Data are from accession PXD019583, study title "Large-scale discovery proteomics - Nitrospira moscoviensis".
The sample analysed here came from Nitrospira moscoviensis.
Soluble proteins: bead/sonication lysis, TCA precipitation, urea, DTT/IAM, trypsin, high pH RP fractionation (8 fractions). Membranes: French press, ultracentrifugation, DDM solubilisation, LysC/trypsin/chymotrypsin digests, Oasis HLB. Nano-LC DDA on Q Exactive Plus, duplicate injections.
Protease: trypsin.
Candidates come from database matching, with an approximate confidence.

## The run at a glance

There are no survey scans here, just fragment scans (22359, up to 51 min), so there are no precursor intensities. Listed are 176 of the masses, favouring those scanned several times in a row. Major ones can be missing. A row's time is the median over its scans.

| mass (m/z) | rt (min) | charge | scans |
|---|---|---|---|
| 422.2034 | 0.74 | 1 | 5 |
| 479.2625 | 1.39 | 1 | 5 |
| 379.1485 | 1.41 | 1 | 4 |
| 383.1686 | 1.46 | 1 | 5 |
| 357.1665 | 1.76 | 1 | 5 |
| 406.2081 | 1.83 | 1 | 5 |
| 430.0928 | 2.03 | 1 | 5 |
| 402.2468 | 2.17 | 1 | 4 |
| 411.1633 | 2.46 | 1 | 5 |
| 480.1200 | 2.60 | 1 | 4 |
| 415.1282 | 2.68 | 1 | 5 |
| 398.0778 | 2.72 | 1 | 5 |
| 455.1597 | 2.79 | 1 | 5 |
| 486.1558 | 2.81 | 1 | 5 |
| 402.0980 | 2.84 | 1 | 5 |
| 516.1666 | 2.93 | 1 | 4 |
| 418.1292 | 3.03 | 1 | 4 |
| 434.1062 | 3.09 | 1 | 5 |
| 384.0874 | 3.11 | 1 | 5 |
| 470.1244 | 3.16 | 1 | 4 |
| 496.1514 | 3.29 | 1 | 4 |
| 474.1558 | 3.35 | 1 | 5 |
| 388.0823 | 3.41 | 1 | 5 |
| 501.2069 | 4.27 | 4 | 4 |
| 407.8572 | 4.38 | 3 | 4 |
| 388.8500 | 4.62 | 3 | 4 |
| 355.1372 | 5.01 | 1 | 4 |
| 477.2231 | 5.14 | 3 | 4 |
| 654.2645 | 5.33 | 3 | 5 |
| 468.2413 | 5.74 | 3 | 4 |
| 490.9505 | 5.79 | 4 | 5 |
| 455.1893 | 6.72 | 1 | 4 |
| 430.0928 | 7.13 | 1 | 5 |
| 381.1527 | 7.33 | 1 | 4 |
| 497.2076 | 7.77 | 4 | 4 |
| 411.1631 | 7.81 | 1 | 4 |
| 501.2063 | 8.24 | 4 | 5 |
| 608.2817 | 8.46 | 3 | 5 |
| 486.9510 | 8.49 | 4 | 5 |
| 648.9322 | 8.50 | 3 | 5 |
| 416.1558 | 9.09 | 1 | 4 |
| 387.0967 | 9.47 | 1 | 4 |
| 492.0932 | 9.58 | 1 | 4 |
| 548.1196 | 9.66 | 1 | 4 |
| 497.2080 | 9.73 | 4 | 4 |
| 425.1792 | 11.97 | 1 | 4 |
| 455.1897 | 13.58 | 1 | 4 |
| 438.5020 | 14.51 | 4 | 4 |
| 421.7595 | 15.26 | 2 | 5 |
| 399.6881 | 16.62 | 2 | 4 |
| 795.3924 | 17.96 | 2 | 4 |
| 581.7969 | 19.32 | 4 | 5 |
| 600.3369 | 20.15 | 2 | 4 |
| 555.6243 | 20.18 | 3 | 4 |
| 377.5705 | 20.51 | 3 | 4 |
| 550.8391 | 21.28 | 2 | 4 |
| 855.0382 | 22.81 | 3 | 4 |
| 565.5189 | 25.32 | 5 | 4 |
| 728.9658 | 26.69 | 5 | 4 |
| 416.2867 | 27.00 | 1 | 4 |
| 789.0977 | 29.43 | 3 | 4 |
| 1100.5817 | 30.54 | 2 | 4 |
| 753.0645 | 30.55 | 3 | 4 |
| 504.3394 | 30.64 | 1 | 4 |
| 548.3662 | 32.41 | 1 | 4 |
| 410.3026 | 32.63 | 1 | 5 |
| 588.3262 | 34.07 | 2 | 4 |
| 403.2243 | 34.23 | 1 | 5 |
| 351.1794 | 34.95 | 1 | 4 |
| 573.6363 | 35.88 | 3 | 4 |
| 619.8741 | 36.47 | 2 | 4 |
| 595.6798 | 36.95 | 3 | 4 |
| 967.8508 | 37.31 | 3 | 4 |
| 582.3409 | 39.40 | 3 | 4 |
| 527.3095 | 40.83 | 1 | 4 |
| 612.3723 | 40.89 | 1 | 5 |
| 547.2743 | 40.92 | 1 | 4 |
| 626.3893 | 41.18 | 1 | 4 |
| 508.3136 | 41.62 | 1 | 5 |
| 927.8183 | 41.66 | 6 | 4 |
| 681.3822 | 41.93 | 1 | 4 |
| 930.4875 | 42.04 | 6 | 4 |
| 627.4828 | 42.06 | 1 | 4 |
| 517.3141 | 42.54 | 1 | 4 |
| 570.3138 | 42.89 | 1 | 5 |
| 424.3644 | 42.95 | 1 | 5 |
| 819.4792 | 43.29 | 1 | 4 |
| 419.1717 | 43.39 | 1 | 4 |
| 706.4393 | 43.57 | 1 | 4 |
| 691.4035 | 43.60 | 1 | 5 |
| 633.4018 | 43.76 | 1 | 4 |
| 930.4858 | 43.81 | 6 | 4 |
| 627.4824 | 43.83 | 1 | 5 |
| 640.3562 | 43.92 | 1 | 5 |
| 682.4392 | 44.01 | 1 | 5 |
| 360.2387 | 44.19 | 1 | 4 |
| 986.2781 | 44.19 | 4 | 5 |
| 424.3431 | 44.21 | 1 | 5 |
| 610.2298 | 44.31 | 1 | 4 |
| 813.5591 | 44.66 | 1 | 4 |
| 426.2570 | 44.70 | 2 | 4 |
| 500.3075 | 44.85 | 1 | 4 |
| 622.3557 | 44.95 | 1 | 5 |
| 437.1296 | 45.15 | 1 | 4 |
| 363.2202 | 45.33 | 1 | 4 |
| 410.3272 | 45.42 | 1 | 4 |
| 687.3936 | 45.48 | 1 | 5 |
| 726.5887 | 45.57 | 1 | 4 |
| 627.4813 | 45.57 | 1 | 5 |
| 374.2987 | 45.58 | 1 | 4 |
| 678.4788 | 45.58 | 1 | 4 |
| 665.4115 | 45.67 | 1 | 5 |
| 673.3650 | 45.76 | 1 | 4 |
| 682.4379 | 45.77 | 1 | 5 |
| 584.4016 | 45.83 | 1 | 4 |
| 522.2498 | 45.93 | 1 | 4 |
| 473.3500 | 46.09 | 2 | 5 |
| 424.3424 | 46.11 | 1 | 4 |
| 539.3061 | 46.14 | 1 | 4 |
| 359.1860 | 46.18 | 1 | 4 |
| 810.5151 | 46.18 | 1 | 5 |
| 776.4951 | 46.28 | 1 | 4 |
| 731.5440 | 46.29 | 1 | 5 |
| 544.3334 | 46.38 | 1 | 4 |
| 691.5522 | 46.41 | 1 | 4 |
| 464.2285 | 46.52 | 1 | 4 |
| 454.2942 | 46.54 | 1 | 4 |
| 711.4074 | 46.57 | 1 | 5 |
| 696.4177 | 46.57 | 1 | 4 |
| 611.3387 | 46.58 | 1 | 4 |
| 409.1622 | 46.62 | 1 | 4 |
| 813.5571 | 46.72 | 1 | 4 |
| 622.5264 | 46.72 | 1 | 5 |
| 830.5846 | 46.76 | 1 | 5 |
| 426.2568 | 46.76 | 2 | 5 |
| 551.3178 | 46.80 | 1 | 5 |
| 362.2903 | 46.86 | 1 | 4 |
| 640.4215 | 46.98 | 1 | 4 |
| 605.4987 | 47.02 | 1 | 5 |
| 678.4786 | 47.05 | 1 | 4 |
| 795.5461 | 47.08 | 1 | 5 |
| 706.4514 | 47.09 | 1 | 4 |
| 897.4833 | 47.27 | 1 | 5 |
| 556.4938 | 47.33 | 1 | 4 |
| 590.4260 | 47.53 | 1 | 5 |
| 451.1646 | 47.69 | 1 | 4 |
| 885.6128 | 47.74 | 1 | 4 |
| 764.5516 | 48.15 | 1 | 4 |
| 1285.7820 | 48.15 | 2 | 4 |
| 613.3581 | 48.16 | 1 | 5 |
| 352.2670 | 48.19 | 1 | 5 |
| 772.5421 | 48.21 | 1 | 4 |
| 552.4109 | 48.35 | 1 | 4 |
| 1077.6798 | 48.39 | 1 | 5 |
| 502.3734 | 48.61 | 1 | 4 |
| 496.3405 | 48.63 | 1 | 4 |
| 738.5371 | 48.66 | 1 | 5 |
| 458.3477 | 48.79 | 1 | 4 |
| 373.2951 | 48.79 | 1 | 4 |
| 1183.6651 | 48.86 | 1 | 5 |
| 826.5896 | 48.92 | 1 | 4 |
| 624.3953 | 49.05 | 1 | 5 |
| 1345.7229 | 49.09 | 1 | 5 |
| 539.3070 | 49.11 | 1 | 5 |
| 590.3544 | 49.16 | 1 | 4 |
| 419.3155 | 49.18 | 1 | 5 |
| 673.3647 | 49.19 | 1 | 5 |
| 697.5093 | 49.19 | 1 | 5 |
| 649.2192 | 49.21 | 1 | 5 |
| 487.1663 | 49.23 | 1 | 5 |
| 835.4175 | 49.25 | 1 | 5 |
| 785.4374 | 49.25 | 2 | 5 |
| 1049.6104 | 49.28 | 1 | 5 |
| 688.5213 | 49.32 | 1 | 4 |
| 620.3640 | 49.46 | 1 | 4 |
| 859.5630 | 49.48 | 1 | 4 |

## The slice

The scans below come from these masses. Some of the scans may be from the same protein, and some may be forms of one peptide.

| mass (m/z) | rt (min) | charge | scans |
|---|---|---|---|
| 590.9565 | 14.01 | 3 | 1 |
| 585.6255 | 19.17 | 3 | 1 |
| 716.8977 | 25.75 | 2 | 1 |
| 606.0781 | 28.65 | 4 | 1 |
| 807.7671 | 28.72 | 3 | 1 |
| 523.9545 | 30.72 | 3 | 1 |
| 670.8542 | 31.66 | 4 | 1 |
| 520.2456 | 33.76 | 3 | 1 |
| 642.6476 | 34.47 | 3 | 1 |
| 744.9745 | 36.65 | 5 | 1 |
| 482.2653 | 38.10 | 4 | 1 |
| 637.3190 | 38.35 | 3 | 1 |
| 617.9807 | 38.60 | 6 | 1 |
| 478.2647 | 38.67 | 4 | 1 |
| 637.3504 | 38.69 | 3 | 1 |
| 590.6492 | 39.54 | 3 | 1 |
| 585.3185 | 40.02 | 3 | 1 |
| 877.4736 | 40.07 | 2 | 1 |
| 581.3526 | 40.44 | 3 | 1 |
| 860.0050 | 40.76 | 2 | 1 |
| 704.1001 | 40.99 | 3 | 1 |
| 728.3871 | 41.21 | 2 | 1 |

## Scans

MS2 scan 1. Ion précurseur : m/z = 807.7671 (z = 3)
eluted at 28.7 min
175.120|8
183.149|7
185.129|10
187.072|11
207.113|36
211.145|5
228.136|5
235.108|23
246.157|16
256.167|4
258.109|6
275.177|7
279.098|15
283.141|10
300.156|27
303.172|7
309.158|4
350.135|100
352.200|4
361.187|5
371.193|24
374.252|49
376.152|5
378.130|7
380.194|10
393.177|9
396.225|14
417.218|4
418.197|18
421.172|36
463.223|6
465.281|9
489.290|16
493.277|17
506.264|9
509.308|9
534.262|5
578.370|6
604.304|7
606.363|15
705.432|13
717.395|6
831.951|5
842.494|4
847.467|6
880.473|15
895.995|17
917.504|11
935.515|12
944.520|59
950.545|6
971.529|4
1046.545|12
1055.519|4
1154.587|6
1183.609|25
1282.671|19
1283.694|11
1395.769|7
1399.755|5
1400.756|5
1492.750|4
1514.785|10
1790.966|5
Sequences that fit:
* AYDALPPGGALIVHESLIDDARK: very strong
Source protein: Tetracenomycin polyketide synthesis 8-O-methyl transferase TcmO (tcmO, A0A0K2GC41)
Explained peaks: 374.252 is y3, 604.304 is y5, 717.395 is y6, 917.504 is y8, 1046.545 is y9, 1183.609 is y10, 1282.671 is y11, 1395.769 is y12, 847.467 is y16++, 1790.966 is y17, 895.995 is y17++, 944.520 is y18++, 235.108 is b2, 350.135 is b3, 421.172 is b4, 534.262 is b5, 935.515 is y18-H2O++, 207.113 is a2, 393.177 is a4, 506.264 is a5, 183.149 is int. LP-CO, 185.129 is int. AL, 187.072 is int. DA, 211.145 is int. LP, 279.098 is int. YD, 283.141 is int. PGGA, 300.156 is int. DAL, 309.158 is int. PPGG, 380.194 is int. PPGGA, 396.225 is int. PGGAL, 493.277 is int. PPGGAL, 509.308 is int. PGGALI

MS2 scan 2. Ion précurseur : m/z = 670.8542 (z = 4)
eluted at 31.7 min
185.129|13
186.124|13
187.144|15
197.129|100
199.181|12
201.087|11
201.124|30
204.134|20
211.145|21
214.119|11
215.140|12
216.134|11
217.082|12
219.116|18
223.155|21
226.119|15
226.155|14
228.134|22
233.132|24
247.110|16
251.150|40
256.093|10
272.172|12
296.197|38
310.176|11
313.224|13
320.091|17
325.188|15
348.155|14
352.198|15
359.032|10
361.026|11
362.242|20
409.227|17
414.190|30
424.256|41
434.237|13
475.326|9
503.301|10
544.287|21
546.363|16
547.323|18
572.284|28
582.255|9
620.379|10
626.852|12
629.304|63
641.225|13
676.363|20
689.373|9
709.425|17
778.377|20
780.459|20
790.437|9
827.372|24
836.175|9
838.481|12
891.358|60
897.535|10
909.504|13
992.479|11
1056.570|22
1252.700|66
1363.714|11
Sequences that fit:
* HLTGYGM(+15.99)DLPVVQPVFEAYAISKK via the M+1 peak: very strong
Source protein: Tetracenomycin polyketide synthesis 8-O-methyl transferase TcmO (tcmO, A0A0K2GC41)
Explained peaks: 362.242 is y3, 475.326 is y4, 546.363 is y5, 709.425 is y6, 780.459 is y7, 909.504 is y8, 1056.570 is y9, 1252.700 is y11, 626.852 is y11++, 838.481 is y15++, 251.150 is b2, 352.198 is b3, 409.227 is b4, 572.284 is b5, 629.304 is b6, 891.358 is b8, 1363.714 is y12-NH3, 827.372 is b8-CH4SO, 223.155 is a2, 544.287 is a5, 296.197 is int. PVV, 320.091 is int. GM(+15.99)D, 325.188 is int. VQP, 348.155 is int. FEA, 424.256 is int. PVVQ, 620.379 is int. PVVQPV

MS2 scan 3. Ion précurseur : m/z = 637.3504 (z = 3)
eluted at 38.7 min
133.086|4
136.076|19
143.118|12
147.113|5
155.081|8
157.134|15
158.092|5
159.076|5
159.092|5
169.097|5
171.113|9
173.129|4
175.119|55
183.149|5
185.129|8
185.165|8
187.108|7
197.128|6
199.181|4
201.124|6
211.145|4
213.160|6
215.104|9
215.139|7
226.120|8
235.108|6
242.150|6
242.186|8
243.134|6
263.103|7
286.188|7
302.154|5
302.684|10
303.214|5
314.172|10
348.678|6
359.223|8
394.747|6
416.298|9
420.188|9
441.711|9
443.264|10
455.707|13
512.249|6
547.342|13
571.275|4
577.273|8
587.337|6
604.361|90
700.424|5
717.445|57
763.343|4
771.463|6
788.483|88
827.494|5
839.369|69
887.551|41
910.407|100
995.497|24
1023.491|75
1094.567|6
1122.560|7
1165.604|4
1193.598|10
Sequences that fit:
* SARDFFDALVALGMLKR: very strong
Source protein: Tetracenomycin polyketide synthesis 8-O-methyl transferase TcmO (tcmO, A0A0K2GC41)
Explained peaks: 175.119 is y1, 303.214 is y2, 416.298 is y3, 547.342 is y4, 604.361 is y5, 302.684 is y5++, 717.445 is y6, 359.223 is y6++, 788.483 is y7, 394.747 is y7++, 887.551 is y8, 159.076 is b2, 158.092 is b3++, 577.273 is b5, 839.369 is b7, 420.188 is b7++, 910.407 is b8, 455.707 is b8++, 1023.491 is b9, 512.249 is b9++, 1122.560 is b10, 1193.598 is b11, 286.188 is y2-NH3, 587.337 is y5-NH3, 700.424 is y6-NH3, 771.463 is y7-NH3, 995.497 is a9, 1094.567 is a10, 1165.604 is a11, 143.118 is int. VA-CO, 157.134 is int. AL-CO, 171.113 is int. VA, 185.129 is int. AL, 185.165 is int. LV-CO, 213.160 is int. LV, 235.108 is int. DF-CO, 242.150 is int. ALG, 242.186 is int. LK, 263.103 is int. DF, 302.154 is int. LGM

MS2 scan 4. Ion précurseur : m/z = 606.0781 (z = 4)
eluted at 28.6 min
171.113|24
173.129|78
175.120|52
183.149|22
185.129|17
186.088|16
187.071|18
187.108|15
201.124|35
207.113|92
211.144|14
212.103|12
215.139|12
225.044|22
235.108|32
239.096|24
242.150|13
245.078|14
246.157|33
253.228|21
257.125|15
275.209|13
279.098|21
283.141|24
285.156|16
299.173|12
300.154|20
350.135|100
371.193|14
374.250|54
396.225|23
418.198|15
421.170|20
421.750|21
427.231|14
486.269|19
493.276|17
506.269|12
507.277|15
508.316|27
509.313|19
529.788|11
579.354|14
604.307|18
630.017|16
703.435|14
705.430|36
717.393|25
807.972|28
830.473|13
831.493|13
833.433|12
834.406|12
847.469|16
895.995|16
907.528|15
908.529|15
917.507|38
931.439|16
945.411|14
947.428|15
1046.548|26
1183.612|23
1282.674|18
The same neutral mass as scan 1, in a different charge state and at about the same time. Shared peaks include scan 1's y5, y6, y8, y9, y10, y11, y16++ and y17++.
Sequences that fit:
* AYDALPPGGALIVHESLIDDARK: very strong
Source protein: Tetracenomycin polyketide synthesis 8-O-methyl transferase TcmO (tcmO, A0A0K2GC41)
Explained peaks: 374.250 is y3, 604.307 is y5, 717.393 is y6, 830.473 is y7, 917.507 is y8, 1046.548 is y9, 1183.612 is y10, 1282.674 is y11, 847.469 is y16++, 895.995 is y17++, 630.017 is y18+++, 235.108 is b2, 350.135 is b3, 421.170 is b4, 207.113 is a2, 186.088 is int. GGA, 212.103 is int. PGG, 242.150 is int. GAL, 283.141 is int. PGGA, 299.173 is int. GGAL, 300.154 is int. DAL, 396.225 is int. PGGAL, 493.276 is int. PPGGAL, 509.313 is int. PGGALI

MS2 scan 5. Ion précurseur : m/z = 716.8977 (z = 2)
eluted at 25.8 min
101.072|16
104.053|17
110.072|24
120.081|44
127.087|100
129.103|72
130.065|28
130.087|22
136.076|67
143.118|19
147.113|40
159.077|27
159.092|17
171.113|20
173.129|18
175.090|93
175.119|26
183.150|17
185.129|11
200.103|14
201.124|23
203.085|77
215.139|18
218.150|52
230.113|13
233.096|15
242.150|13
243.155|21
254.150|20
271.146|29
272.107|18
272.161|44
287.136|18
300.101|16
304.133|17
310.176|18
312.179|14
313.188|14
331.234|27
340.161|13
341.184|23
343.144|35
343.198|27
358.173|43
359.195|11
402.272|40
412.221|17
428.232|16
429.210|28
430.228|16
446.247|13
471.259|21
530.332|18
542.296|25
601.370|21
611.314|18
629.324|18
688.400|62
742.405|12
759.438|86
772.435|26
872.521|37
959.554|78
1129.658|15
Sequences that fit:
* AMTGLSLASAQAIAK: very strong
Source protein: Tetracenomycin polyketide synthesis 8-O-methyl transferase TcmO (tcmO, A0A0K2GC41)
Explained peaks: 147.113 is y1, 218.150 is y2, 331.234 is y3, 402.272 is y4, 530.332 is y5, 601.370 is y6, 688.400 is y7, 759.438 is y8, 872.521 is y9, 959.554 is y10, 1129.658 is y12, 203.085 is b2, 304.133 is b3, 129.103 is y1-H2O, 130.087 is y1-NH3, 201.124 is y2-NH3, 742.405 is y8-NH3, 343.144 is b4-H2O, 175.090 is a2, 143.118 is int. GL-CO, 159.077 is int. TG, 171.113 is int. GL, 185.129 is int. LA, 200.103 is int. AQ, 230.113 is int. ASA, 233.096 is int. MT, 254.150 is int. TGL-H2O, 272.161 is int. TGL, 287.136 is int. SAQ, 313.188 is int. QAI, 343.198 is int. LASA, 358.173 is int. ASAQ, 359.195 is int. TGLS, 101.072 is immonium Q, 104.053 is immonium M

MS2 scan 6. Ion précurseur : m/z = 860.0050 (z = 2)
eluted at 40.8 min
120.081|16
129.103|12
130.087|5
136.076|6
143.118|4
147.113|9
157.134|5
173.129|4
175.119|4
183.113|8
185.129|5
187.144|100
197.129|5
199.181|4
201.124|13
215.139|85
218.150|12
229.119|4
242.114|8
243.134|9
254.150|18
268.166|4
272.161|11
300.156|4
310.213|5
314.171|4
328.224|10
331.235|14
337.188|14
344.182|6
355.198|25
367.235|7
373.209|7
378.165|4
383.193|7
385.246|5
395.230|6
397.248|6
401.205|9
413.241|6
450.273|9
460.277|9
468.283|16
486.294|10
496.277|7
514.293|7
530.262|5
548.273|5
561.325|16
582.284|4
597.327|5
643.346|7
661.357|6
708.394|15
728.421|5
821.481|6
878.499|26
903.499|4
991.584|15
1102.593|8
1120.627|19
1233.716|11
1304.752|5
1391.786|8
Sequences that fit:
* TLLSAIELGLFTELAK: very strong
Source protein: Tetracenomycin polyketide synthesis 8-O-methyl transferase TcmO (tcmO, A0A0K2GC41)
Explained peaks: 147.113 is y1, 218.150 is y2, 331.235 is y3, 460.277 is y4, 561.325 is y5, 708.394 is y6, 821.481 is y7, 878.499 is y8, 991.584 is y9, 1120.627 is y10, 1233.716 is y11, 1304.752 is y12, 1391.786 is y13, 215.139 is b2, 328.224 is b3, 486.294 is b5, 728.421 is b7, 129.103 is y1-H2O, 130.087 is y1-NH3, 201.124 is y2-NH3, 197.129 is b2-H2O, 310.213 is b3-H2O, 397.248 is b4-H2O, 468.283 is b5-H2O, 187.144 is a2, 157.134 is int. AI-CO, 185.129 is int. AI, 243.134 is int. IE, 254.150 is int. LSA-H2O, 272.161 is int. LSA, 300.156 is int. ELG, 314.171 is int. AIE, 344.182 is int. TEL, 378.165 is int. FTE, 385.246 is int. LLSA, 401.205 is int. SAIE, 413.241 is int. IELG, 120.081 is immonium F

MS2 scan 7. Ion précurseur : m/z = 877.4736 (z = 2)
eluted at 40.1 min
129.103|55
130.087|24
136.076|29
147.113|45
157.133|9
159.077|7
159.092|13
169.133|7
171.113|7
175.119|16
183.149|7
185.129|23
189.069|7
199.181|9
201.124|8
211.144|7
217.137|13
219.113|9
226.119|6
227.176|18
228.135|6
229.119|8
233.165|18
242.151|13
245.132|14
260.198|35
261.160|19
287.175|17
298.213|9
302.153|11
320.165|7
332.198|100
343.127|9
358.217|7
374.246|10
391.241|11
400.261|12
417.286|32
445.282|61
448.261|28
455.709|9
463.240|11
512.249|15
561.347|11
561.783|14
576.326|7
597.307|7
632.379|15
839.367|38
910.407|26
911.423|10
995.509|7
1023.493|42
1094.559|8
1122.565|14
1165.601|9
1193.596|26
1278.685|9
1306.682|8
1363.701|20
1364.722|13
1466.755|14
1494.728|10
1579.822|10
Against scan 3, the neutral mass is about 156.10 Da lighter. Shared peaks include scan 3's b2, b7, b8, b8++, b9, b9++, b10 and b11. Moved by the same mass: scan 3's y2 to 147.113 (y1 here), y3 to 260.198 (y2 here), y4 to 391.241 (y3 here), y5 to 448.261 (y4 here), y6 to 561.347 (y5 here).
Sequences that fit:
* SARDFFDALVALGMLK: very strong
Source protein: Tetracenomycin polyketide synthesis 8-O-methyl transferase TcmO (tcmO, A0A0K2GC41)
Explained peaks: 147.113 is y1, 260.198 is y2, 391.241 is y3, 448.261 is y4, 561.347 is y5, 632.379 is y6, 159.077 is b2, 839.367 is b7, 910.407 is b8, 455.709 is b8++, 1023.493 is b9, 512.249 is b9++, 1122.565 is b10, 561.783 is b10++, 1193.596 is b11, 597.307 is b11++, 1306.682 is b12, 1363.701 is b13, 1494.728 is b14, 129.103 is y1-H2O, 130.087 is y1-NH3, 1094.559 is a10, 1165.601 is a11, 1278.685 is a12, 1466.755 is a14, 242.151 is int. ALG, 302.153 is int. LGM

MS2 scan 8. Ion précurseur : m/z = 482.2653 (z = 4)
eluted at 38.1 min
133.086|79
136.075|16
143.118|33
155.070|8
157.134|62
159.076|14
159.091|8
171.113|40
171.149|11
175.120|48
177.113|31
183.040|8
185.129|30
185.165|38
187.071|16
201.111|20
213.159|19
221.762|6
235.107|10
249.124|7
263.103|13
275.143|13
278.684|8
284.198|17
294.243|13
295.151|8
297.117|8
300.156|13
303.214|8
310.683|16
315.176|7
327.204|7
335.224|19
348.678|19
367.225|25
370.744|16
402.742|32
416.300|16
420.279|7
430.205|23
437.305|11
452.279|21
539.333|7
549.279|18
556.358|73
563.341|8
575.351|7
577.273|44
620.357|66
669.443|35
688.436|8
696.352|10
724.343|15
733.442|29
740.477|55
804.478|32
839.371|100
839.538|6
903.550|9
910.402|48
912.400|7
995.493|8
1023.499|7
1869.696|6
Against scan 3, this peptide measures about 16.00 Da heavier. Shared peaks include scan 3's b2, b5, b7, b8, b9, y1, y2 and y3. Shifted by that mass, divided by the ion's charge: that scan's y4 to 563.341, y5 to 620.357, y5++ to 310.683, y6 to 733.442, y6++ to 367.225.
Sequences that fit:
* SARDFFDALVALGM(+15.99)LKR: very strong
Source protein: Tetracenomycin polyketide synthesis 8-O-methyl transferase TcmO (tcmO, A0A0K2GC41)
Explained peaks: 175.120 is y1, 303.214 is y2, 416.300 is y3, 563.341 is y4, 620.357 is y5, 310.683 is y5++, 733.442 is y6, 367.225 is y6++, 804.478 is y7, 402.742 is y7++, 903.550 is y8, 452.279 is y8++, 159.076 is b2, 315.176 is b3, 430.205 is b4, 577.273 is b5, 724.343 is b6, 839.371 is b7, 910.402 is b8, 1023.499 is b9, 556.358 is y5-CH4SO, 278.684 is y5-CH4SO++, 669.443 is y6-CH4SO, 335.224 is y6-CH4SO++, 740.477 is y7-CH4SO, 370.744 is y7-CH4SO++, 420.279 is y8-CH4SO++, 549.279 is a5, 696.352 is a6, 995.493 is a9, 143.118 is int. VA-CO, 157.134 is int. AL-CO, 171.113 is int. VA, 185.129 is int. AL, 185.165 is int. LV-CO, 187.071 is int. DA, 213.159 is int. LV, 235.107 is int. DF-CO, 263.103 is int. DF, 284.198 is int. ALV, 300.156 is int. DAL

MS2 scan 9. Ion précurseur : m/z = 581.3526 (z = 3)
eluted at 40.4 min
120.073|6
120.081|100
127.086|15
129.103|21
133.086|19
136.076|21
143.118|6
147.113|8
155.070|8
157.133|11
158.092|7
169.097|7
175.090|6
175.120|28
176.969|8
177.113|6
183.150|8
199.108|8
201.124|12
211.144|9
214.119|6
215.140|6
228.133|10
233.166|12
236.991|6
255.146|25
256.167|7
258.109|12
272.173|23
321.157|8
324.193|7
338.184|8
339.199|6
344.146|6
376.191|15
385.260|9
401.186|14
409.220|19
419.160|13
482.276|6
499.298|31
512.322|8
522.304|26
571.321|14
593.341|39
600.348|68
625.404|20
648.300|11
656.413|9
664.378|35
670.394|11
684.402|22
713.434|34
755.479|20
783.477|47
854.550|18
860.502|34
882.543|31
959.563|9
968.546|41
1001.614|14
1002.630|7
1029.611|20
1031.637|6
Sequences that fit:
* ISVRDLVVFLTNLPR: very strong
Source protein: CBS domain-containing protein (NITMOv2_1775, A0A0K2GB69)
Explained peaks: 175.120 is y1, 272.173 is y2, 385.260 is y3, 499.298 is y4, 600.348 is y5, 713.434 is y6, 860.502 is y7, 959.563 is y8, 201.124 is b2, 571.321 is b5, 684.402 is b6, 783.477 is b7, 882.543 is b8, 1029.611 is b9, 158.092 is y1-NH3, 255.146 is y2-NH3, 482.276 is y4-NH3, 670.394 is b12-H2O++, 656.413 is a6, 755.479 is a7, 854.550 is a8, 1001.614 is a9, 183.150 is int. LP-CO, 211.144 is int. LP, 215.140 is int. LT, 228.133 is int. NL, 120.081 is immonium F

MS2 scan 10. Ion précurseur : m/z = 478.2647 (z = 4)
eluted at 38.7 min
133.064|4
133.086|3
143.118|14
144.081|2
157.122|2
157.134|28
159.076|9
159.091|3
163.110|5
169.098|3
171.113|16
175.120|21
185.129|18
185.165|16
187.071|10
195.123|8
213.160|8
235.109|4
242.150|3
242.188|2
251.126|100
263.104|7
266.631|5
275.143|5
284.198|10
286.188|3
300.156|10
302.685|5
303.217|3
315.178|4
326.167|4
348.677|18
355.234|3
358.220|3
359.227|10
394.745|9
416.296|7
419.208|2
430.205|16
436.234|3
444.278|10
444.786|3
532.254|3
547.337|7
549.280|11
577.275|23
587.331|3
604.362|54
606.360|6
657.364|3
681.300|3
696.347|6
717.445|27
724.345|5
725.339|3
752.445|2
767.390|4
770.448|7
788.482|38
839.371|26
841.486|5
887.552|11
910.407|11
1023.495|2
Same neutral mass as scan 3, at another charge and at about the same time. Recurring here: scan 3's y4, y5, y5++, y6, y6++, y7, y7++ and y8.
Sequences that fit:
* SARDFFDALVALGMLKR: very strong
Source protein: Tetracenomycin polyketide synthesis 8-O-methyl transferase TcmO (tcmO, A0A0K2GC41)
Explained peaks: 175.120 is y1, 303.217 is y2, 416.296 is y3, 547.337 is y4, 604.362 is y5, 302.685 is y5++, 717.445 is y6, 359.227 is y6++, 788.482 is y7, 394.745 is y7++, 887.552 is y8, 444.278 is y8++, 159.076 is b2, 315.178 is b3, 430.205 is b4, 577.275 is b5, 724.345 is b6, 839.371 is b7, 910.407 is b8, 1023.495 is b9, 286.188 is y2-NH3, 587.331 is y5-NH3, 549.280 is a5, 696.347 is a6, 143.118 is int. VA-CO, 157.134 is int. AL-CO, 171.113 is int. VA, 185.129 is int. AL, 185.165 is int. LV-CO, 187.071 is int. DA, 213.160 is int. LV, 235.109 is int. DF-CO, 242.150 is int. ALG, 242.188 is int. LK, 263.104 is int. DF, 284.198 is int. ALV, 300.156 is int. DAL, 355.234 is int. ALVA, 419.208 is int. RDF

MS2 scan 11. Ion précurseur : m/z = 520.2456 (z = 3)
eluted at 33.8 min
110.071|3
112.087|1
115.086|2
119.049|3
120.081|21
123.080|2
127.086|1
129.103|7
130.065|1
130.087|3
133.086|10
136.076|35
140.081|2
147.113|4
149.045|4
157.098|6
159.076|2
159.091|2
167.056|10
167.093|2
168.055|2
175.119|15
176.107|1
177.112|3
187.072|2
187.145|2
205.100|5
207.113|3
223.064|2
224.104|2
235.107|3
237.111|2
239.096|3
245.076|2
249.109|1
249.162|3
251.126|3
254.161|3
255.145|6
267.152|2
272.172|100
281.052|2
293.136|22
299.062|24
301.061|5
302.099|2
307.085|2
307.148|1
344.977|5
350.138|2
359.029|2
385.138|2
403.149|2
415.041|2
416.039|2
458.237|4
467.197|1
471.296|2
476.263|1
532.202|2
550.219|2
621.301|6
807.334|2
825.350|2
Sequences that fit:
* TGEDFFGALYADPR: very strong
Source protein: Tetracenomycin polyketide synthesis 8-O-methyl transferase TcmO (tcmO, A0A0K2GC41)
Explained peaks: 175.119 is y1, 272.172 is y2, 458.237 is y4, 621.301 is y5, 159.076 is b2, 403.149 is b4, 550.219 is b5, 825.350 is b8, 254.161 is y2-H2O, 255.145 is y2-NH3, 385.138 is b4-H2O, 532.202 is b5-H2O, 807.334 is b8-H2O, 187.072 is int. GE, 207.113 is int. YA-CO, 235.107 is int. YA, 245.076 is int. ED, 302.099 is int. GED, 350.138 is int. YAD, 467.197 is int. DFFG, 112.087 is immonium R-NH3, 120.081 is immonium F, 136.076 is immonium Y

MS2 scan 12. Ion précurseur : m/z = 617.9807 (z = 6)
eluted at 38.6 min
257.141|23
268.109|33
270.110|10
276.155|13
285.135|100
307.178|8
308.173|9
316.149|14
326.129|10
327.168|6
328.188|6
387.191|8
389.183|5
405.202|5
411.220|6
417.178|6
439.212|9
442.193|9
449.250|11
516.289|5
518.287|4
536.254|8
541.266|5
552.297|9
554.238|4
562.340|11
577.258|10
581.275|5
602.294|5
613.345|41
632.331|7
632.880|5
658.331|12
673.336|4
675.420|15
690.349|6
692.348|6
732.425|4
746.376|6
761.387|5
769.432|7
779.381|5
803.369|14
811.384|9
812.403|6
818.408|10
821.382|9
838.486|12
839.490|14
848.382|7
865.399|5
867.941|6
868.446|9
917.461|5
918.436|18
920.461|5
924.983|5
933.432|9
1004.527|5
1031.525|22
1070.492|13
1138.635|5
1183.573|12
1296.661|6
Sequences that fit:
* FHPGDFFKEPLPQTDVLIMGHILHDWNLEEK: very strong
Source protein: Tetracenomycin polyketide synthesis 8-O-methyl transferase TcmO (tcmO, A0A0K2GC41)
Explained peaks: 276.155 is y2, 405.202 is y3, 518.287 is y4, 632.331 is y5, 818.408 is y6, 933.432 is y7, 1070.492 is y8, 1183.573 is y9, 1296.661 is y10, 811.384 is y13++, 541.266 is y13+++, 867.941 is y14++, 1031.525 is y17++, 285.135 is b2, 439.212 is b4, 554.238 is b5, 848.382 is b7, 658.331 is b11++, 387.191 is y3-H2O, 812.403 is b14-H2O++, 257.141 is a2, 270.110 is int. PGD, 308.173 is int. GHI, 316.149 is int. TDV, 326.129 is int. MGH, 327.168 is int. PQT, 328.188 is int. DVL, 417.178 is int. PGDF, 442.193 is int. PQTD, 692.348 is int. PGDFFK, 868.446 is y14++ 13C

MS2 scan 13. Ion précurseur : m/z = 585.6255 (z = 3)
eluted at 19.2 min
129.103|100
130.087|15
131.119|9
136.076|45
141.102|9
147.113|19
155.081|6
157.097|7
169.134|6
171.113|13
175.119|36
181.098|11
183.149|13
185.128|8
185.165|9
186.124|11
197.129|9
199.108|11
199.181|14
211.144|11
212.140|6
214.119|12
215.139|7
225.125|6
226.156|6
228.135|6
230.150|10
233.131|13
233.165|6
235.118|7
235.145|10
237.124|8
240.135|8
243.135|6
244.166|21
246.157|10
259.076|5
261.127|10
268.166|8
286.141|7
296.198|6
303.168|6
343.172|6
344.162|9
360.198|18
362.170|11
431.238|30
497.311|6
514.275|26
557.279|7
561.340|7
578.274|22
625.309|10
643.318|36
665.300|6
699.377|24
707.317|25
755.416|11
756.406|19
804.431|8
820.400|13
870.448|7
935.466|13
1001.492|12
Sequences that fit:
* TKPTYVGGMLEM(+15.99)ANAR: very strong
Source protein: Tetracenomycin polyketide synthesis 8-O-methyl transferase TcmO (tcmO, A0A0K2GC41)
Explained peaks: 175.119 is y1, 246.157 is y2, 360.198 is y3, 431.238 is y4, 578.274 is y5, 707.317 is y6, 820.400 is y7, 230.150 is b2, 804.431 is b8, 935.466 is b9, 343.172 is y3-NH3, 514.275 is y5-CH4SO, 643.318 is y6-CH4SO, 756.406 is y7-CH4SO, 1001.492 is y10-CH4SO, 212.140 is b2-H2O, 214.119 is int. VGG, 344.162 is int. PTY-H2O, 362.170 is int. PTY, 136.076 is immonium Y

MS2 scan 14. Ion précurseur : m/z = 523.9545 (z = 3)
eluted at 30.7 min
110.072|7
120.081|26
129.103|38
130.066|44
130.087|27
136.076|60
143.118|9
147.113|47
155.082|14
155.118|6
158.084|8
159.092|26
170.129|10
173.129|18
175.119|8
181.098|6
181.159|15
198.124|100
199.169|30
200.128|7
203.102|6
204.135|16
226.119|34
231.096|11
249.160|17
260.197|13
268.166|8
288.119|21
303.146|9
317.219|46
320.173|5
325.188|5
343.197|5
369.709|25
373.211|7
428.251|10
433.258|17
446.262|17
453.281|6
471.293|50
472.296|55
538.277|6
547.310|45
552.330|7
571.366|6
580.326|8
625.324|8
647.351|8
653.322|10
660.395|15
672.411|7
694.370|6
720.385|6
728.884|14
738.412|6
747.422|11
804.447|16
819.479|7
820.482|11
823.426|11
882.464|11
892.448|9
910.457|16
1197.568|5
Sequences that fit:
* LYRFWGSLTEGLK: very strong
Source protein: Tetracenomycin polyketide synthesis 8-O-methyl transferase TcmO (tcmO, A0A0K2GC41)
Explained peaks: 147.113 is y1, 260.197 is y2, 317.219 is y3, 446.262 is y4, 547.310 is y5, 660.395 is y6, 747.422 is y7, 804.447 is y8, 647.351 is y11++, 728.884 is y12++, 433.258 is b3, 580.326 is b4, 823.426 is b6, 910.457 is b7, 129.103 is y1-H2O, 130.087 is y1-NH3, 428.251 is y4-H2O, 892.448 is b7-H2O, 249.160 is a2, 552.330 is a4, 882.464 is a7, 203.102 is int. TE-CO, 231.096 is int. TE, 288.119 is int. TEG, 320.173 is int. YR, 653.322 is int. YRFW, 120.081 is immonium F, 136.076 is immonium Y, 159.092 is immonium W

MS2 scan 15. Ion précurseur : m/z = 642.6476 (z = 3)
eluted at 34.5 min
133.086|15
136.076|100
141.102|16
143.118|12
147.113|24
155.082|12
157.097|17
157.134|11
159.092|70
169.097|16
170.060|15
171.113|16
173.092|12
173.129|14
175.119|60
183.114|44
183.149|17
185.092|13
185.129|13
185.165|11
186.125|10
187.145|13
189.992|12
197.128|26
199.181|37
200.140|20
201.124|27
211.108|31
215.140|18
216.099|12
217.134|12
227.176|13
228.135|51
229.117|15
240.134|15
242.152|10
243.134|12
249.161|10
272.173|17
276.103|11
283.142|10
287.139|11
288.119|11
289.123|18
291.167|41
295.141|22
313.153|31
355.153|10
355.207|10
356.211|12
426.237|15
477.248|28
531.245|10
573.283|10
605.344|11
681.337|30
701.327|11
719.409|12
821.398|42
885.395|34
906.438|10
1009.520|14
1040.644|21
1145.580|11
Sequences that fit:
* LNPSQIM(+15.99)QLGM(+15.99)GFWGSK: strong
Source protein: Tetracenomycin polyketide synthesis 8-O-methyl transferase TcmO (tcmO, A0A0K2GC41)
Explained peaks: 147.113 is y1, 291.167 is y3, 477.248 is y4, 681.337 is y6, 885.395 is y8, 228.135 is b2, 821.398 is y8-CH4SO, 211.108 is b2-NH3, 200.140 is a2, 295.141 is int. PSQ-H2O, 313.153 is int. PSQ, 426.237 is int. PSQI, 701.327 is int. PSQIM(+15.99)Q, 159.092 is immonium W

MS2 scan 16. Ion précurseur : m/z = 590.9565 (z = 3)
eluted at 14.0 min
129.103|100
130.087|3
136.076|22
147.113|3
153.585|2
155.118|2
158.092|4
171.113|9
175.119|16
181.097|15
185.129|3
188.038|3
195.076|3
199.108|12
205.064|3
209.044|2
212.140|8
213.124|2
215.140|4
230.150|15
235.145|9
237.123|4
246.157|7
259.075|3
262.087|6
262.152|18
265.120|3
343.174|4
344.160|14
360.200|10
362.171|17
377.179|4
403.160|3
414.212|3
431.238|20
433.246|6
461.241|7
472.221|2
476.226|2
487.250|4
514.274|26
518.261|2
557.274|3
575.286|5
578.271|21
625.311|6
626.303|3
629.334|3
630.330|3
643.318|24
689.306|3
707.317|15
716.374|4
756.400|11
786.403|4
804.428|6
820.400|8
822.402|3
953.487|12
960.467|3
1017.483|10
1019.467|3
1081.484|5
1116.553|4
Relative to scan 13, this peptide measures about 15.99 Da heavier. Shared peaks include scan 13's b8, y1, y2, y3, y4, y5, y6 and y7.
Sequences that fit:
* TKPTYVGGM(+15.99)LEM(+15.99)ANAR: very strong
Source protein: Tetracenomycin polyketide synthesis 8-O-methyl transferase TcmO (tcmO, A0A0K2GC41)
Explained peaks: 175.119 is y1, 246.157 is y2, 360.200 is y3, 431.238 is y4, 578.271 is y5, 707.317 is y6, 820.400 is y7, 1081.484 is y10, 557.274 is y15+++, 230.150 is b2, 804.428 is b8, 158.092 is y1-NH3, 343.174 is y3-NH3, 414.212 is y4-NH3, 514.274 is y5-CH4SO, 643.318 is y6-CH4SO, 689.306 is y6-H2O, 756.400 is y7-CH4SO, 1017.483 is y10-CH4SO, 1116.553 is y11-CH4SO, 212.140 is b2-H2O, 213.124 is b2-NH3, 262.087 is int. GGM(+15.99), 344.160 is int. PTY-H2O, 362.171 is int. PTY, 461.241 is int. PTYV, 518.261 is int. PTYVG, 575.286 is int. PTYVGG, 136.076 is immonium Y

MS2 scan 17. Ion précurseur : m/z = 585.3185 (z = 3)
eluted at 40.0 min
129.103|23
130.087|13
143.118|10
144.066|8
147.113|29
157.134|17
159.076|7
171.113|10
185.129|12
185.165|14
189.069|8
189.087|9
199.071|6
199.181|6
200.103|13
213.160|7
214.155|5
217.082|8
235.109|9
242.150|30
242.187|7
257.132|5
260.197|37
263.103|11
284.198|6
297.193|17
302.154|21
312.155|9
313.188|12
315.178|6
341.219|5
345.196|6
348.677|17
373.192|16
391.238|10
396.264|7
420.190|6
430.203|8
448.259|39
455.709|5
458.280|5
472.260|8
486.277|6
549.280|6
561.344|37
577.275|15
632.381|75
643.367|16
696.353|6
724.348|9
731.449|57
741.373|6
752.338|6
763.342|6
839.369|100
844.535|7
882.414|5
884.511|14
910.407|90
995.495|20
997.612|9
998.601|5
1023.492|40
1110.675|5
The same neutral mass as scan 7, in a different charge state and at about the same time. Recurring here: that scan's b8++, b9, y1, y2, y3, y4, y5 and y6.
Sequences that fit:
* SARDFFDALVALGMLK: very strong
Source protein: Tetracenomycin polyketide synthesis 8-O-methyl transferase TcmO (tcmO, A0A0K2GC41)
Explained peaks: 147.113 is y1, 260.197 is y2, 391.238 is y3, 448.259 is y4, 561.344 is y5, 632.381 is y6, 731.449 is y7, 844.535 is y8, 159.076 is b2, 315.178 is b3, 430.203 is b4, 577.275 is b5, 724.348 is b6, 839.369 is b7, 420.190 is b7++, 910.407 is b8, 455.709 is b8++, 1023.492 is b9, 129.103 is y1-H2O, 130.087 is y1-NH3, 242.187 is y2-H2O, 549.280 is a5, 882.414 is a8, 995.495 is a9, 143.118 is int. VA-CO, 157.134 is int. AL-CO, 171.113 is int. VA, 185.129 is int. AL, 185.165 is int. LV-CO, 189.069 is int. GM, 213.160 is int. LV, 235.109 is int. DF-CO, 242.150 is int. ALG, 263.103 is int. DF, 284.198 is int. ALV, 302.154 is int. LGM, 341.219 is int. VALG, 373.192 is int. ALGM

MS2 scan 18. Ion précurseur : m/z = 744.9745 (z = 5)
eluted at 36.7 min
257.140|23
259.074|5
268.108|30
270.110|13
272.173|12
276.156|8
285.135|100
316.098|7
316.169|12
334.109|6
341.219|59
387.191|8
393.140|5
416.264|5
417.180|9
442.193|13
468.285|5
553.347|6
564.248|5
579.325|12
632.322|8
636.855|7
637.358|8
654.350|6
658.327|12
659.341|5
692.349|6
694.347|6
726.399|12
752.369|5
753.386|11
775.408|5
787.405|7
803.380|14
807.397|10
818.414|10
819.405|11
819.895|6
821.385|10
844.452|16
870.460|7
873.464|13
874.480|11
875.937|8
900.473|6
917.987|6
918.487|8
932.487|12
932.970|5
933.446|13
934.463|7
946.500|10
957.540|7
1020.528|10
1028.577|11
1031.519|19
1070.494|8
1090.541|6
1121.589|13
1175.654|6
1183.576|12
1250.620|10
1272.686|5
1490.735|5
Sequences that fit:
* FHPGDFFKEPLPQTDVLIM(+15.99)GHILHDWNLEEK via the M+2 peak: moderate
* FHPGDFFKEPLPQ(+0.98)TDVLIM(+15.99)GHILHDWNLEEK via the M+1 peak: very weak
The 1 Da shift has two readings: isotope or deamidation.
Source protein: Tetracenomycin polyketide synthesis 8-O-methyl transferase TcmO (tcmO, A0A0K2GC41)
Explained peaks (best match): 276.156 is y2, 632.322 is y5, 818.414 is y6, 933.446 is y7, 1070.494 is y8, 1183.576 is y9, 1490.735 is y12, 819.405 is y13++, 875.937 is y14++, 932.487 is y15++, 285.135 is b2, 658.327 is b11++, 387.191 is y3-H2O, 900.473 is y15-CH4SO++, 1250.620 is y21-NH3++, 257.140 is a2, 270.110 is int. PGD, 417.180 is int. PGDF, 442.193 is int. PQTD, 468.285 is int. KEPL, 564.248 is int. PGDFF, 654.350 is int. PQTDVL

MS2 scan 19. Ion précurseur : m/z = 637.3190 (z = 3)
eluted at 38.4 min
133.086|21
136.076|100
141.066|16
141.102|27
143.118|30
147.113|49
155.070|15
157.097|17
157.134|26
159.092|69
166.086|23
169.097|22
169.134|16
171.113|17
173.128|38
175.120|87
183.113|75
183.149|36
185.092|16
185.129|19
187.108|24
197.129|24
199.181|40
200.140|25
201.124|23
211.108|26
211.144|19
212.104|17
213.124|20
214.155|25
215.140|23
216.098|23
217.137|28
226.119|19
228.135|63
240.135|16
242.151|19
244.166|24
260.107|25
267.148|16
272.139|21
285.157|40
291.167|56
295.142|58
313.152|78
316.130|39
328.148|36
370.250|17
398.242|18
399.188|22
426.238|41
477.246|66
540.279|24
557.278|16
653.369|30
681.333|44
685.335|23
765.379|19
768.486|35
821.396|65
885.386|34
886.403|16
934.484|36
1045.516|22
Compared with scan 15, the neutral mass is about 15.99 Da lighter. Shared peaks include that scan's b2, y1, y3, y4, y6 and y8.
Sequences that fit:
* LNPSQIMQLGM(+15.99)GFWGSK: strong
* LNPSQIM(+15.99)QLGMGFWGSK: very weak
The fragments leave the site open.
Source protein: Tetracenomycin polyketide synthesis 8-O-methyl transferase TcmO (tcmO, A0A0K2GC41)
Explained peaks (best match): 147.113 is y1, 291.167 is y3, 477.246 is y4, 681.333 is y6, 885.386 is y8, 228.135 is b2, 540.279 is b5, 653.369 is b6, 821.396 is y8-CH4SO, 934.484 is y9-CH4SO, 211.108 is b2-NH3, 200.140 is a2, 295.142 is int. PSQ-H2O, 313.152 is int. PSQ, 426.238 is int. PSQI, 557.278 is int. PSQIM, 685.335 is int. PSQIMQ, 159.092 is immonium W

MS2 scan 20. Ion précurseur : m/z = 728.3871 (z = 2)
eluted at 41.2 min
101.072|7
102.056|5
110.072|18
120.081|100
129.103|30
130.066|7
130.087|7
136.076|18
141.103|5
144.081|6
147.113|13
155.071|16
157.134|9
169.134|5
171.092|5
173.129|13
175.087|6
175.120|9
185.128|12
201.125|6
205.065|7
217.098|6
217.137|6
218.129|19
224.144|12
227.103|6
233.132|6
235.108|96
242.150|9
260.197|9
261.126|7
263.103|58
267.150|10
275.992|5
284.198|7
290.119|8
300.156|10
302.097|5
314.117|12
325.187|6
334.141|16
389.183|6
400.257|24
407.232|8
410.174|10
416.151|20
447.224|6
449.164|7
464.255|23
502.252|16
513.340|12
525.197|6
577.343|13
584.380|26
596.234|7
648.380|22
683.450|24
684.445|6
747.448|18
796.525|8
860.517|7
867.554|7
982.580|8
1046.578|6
Sequences that fit:
* DFFDALVALGM(+15.99)LK: very strong
Source protein: Tetracenomycin polyketide synthesis 8-O-methyl transferase TcmO (tcmO, A0A0K2GC41)
Explained peaks: 147.113 is y1, 260.197 is y2, 407.232 is y3, 464.255 is y4, 577.343 is y5, 648.380 is y6, 747.448 is y7, 860.517 is y8, 1046.578 is y10, 263.103 is b2, 410.174 is b3, 525.197 is b4, 596.234 is b5, 129.103 is y1-H2O, 130.087 is y1-NH3, 400.257 is y4-CH4SO, 447.224 is y4-NH3, 513.340 is y5-CH4SO, 584.380 is y6-CH4SO, 683.450 is y7-CH4SO, 796.525 is y8-CH4SO, 235.108 is a2, 157.134 is int. AL-CO, 185.128 is int. AL, 205.065 is int. GM(+15.99), 233.132 is int. M(+15.99)L-CO, 242.150 is int. ALG, 261.126 is int. M(+15.99)L, 284.198 is int. ALV, 300.156 is int. DAL, 334.141 is int. FDA, 389.183 is int. ALGM(+15.99), 120.081 is immonium F

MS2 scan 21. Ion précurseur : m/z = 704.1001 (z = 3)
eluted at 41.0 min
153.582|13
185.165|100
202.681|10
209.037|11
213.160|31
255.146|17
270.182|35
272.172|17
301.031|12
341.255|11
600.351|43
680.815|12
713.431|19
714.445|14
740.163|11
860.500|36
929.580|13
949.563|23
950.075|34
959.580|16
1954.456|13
Compared with scan 9, the neutral mass is about 368.24 Da heavier. Shared peaks include scan 9's y2, y5, y6 and y7.
Sequences that fit:
* LVGVISVRDLVVFLTNLPR: strong
Source protein: CBS domain-containing protein (NITMOv2_1775, A0A0K2GB69)
Explained peaks: 272.172 is y2, 600.351 is y5, 713.431 is y6, 860.500 is y7, 949.563 is y17++, 213.160 is b2, 270.182 is b3, 255.146 is y2-NH3, 185.165 is a2

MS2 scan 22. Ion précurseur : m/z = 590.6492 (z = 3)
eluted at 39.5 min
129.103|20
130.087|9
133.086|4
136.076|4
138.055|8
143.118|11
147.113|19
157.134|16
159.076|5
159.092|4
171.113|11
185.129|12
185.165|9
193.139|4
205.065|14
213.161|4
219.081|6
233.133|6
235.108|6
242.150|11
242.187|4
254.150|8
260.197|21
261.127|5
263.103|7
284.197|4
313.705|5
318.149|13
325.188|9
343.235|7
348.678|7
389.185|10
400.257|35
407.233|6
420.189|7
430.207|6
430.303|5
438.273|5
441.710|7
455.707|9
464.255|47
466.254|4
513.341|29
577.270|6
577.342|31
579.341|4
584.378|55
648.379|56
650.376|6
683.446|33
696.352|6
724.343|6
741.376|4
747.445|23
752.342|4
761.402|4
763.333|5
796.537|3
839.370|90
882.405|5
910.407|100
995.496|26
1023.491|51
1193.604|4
Against scan 17, this peptide measures about 15.99 Da heavier. The peaks in common include scan 17's b6, b7, b7++, b8, b8++, b9, y1 and y2. Shifted by that mass: scan 17's y3 to 407.233, y4 to 464.255, y5 to 577.342, y6 to 648.379, y7 to 747.445.
Sequences that fit:
* SARDFFDALVALGM(+15.99)LK: very strong
Source protein: Tetracenomycin polyketide synthesis 8-O-methyl transferase TcmO (tcmO, A0A0K2GC41)
Explained peaks: 147.113 is y1, 260.197 is y2, 407.233 is y3, 464.255 is y4, 577.342 is y5, 648.379 is y6, 747.445 is y7, 159.076 is b2, 430.207 is b4, 577.270 is b5, 724.343 is b6, 839.370 is b7, 420.189 is b7++, 910.407 is b8, 455.707 is b8++, 1023.491 is b9, 1193.604 is b11, 129.103 is y1-H2O, 130.087 is y1-NH3, 242.187 is y2-H2O, 343.235 is y3-CH4SO, 400.257 is y4-CH4SO, 513.341 is y5-CH4SO, 584.378 is y6-CH4SO, 683.446 is y7-CH4SO, 696.352 is a6, 995.496 is a9, 143.118 is int. VA-CO, 157.134 is int. AL-CO, 171.113 is int. VA, 185.129 is int. AL, 185.165 is int. LV-CO, 205.065 is int. GM(+15.99), 213.161 is int. LV, 233.133 is int. M(+15.99)L-CO, 235.108 is int. DF-CO, 242.150 is int. ALG, 261.127 is int. M(+15.99)L, 263.103 is int. DF, 284.197 is int. ALV, 318.149 is int. LGM(+15.99), 389.185 is int. ALGM(+15.99)

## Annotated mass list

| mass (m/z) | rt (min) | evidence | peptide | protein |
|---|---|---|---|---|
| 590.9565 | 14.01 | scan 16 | TKPTYVGGM(+15.99)LEM(+15.99)ANAR | tcmO |
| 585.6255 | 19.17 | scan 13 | TKPTYVGGMLEM(+15.99)ANAR | tcmO |
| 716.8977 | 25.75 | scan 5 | AMTGLSLASAQAIAK | tcmO |
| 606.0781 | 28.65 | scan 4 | AYDALPPGGALIVHESLIDDARK | tcmO |
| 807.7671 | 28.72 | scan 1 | AYDALPPGGALIVHESLIDDARK | tcmO |
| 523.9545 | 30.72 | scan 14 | LYRFWGSLTEGLK | tcmO |
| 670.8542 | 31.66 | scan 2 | HLTGYGM(+15.99)DLPVVQPVFEAYAISKK via the M+1 peak | tcmO |
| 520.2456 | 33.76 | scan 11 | TGEDFFGALYADPR | tcmO |
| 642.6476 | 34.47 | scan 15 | LNPSQIM(+15.99)QLGM(+15.99)GFWGSK | tcmO |
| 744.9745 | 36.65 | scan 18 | FHPGDFFKEPLPQTDVLIM(+15.99)GHILHDWNLEEK via the M+2 peak (uncertain) | tcmO |
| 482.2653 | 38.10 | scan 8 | SARDFFDALVALGM(+15.99)LKR | tcmO |
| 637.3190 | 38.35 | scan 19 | LNPSQIMQLGM(+15.99)GFWGSK (site uncertain) | tcmO |
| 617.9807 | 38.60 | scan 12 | FHPGDFFKEPLPQTDVLIMGHILHDWNLEEK | tcmO |
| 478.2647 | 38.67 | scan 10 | SARDFFDALVALGMLKR | tcmO |
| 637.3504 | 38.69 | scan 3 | SARDFFDALVALGMLKR | tcmO |
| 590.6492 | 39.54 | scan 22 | SARDFFDALVALGM(+15.99)LK | tcmO |
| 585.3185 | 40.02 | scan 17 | SARDFFDALVALGMLK | tcmO |
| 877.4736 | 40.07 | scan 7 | SARDFFDALVALGMLK | tcmO |
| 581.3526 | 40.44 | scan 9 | ISVRDLVVFLTNLPR | CBS domain-containing protein (A0A0K2GB69) |
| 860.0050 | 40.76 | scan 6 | TLLSAIELGLFTELAK | tcmO |
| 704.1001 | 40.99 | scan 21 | LVGVISVRDLVVFLTNLPR | CBS domain-containing protein (A0A0K2GB69) |
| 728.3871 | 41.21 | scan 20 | DFFDALVALGM(+15.99)LK | tcmO |

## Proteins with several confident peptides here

- Scans 1, 2, 3, 4, 5, 6, 7, 8, 10, 11, 12, 13, 14, 15, 16, 17, 18, 19, 20 and 22: 12 peptides of Tetracenomycin polyketide synthesis 8-O-methyl transferase TcmO (tcmO, A0A0K2GC41). These scans cover residues 6-38, 56-72, 90-118, 128-141, 149-163, 193-216, 223-253 and 260-282 of its 337 residues.
- Scans 9 and 21: 2 peptides of CBS domain-containing protein (NITMOv2_1775, A0A0K2GB69). These scans cover residues 111-129 of its 130 residues.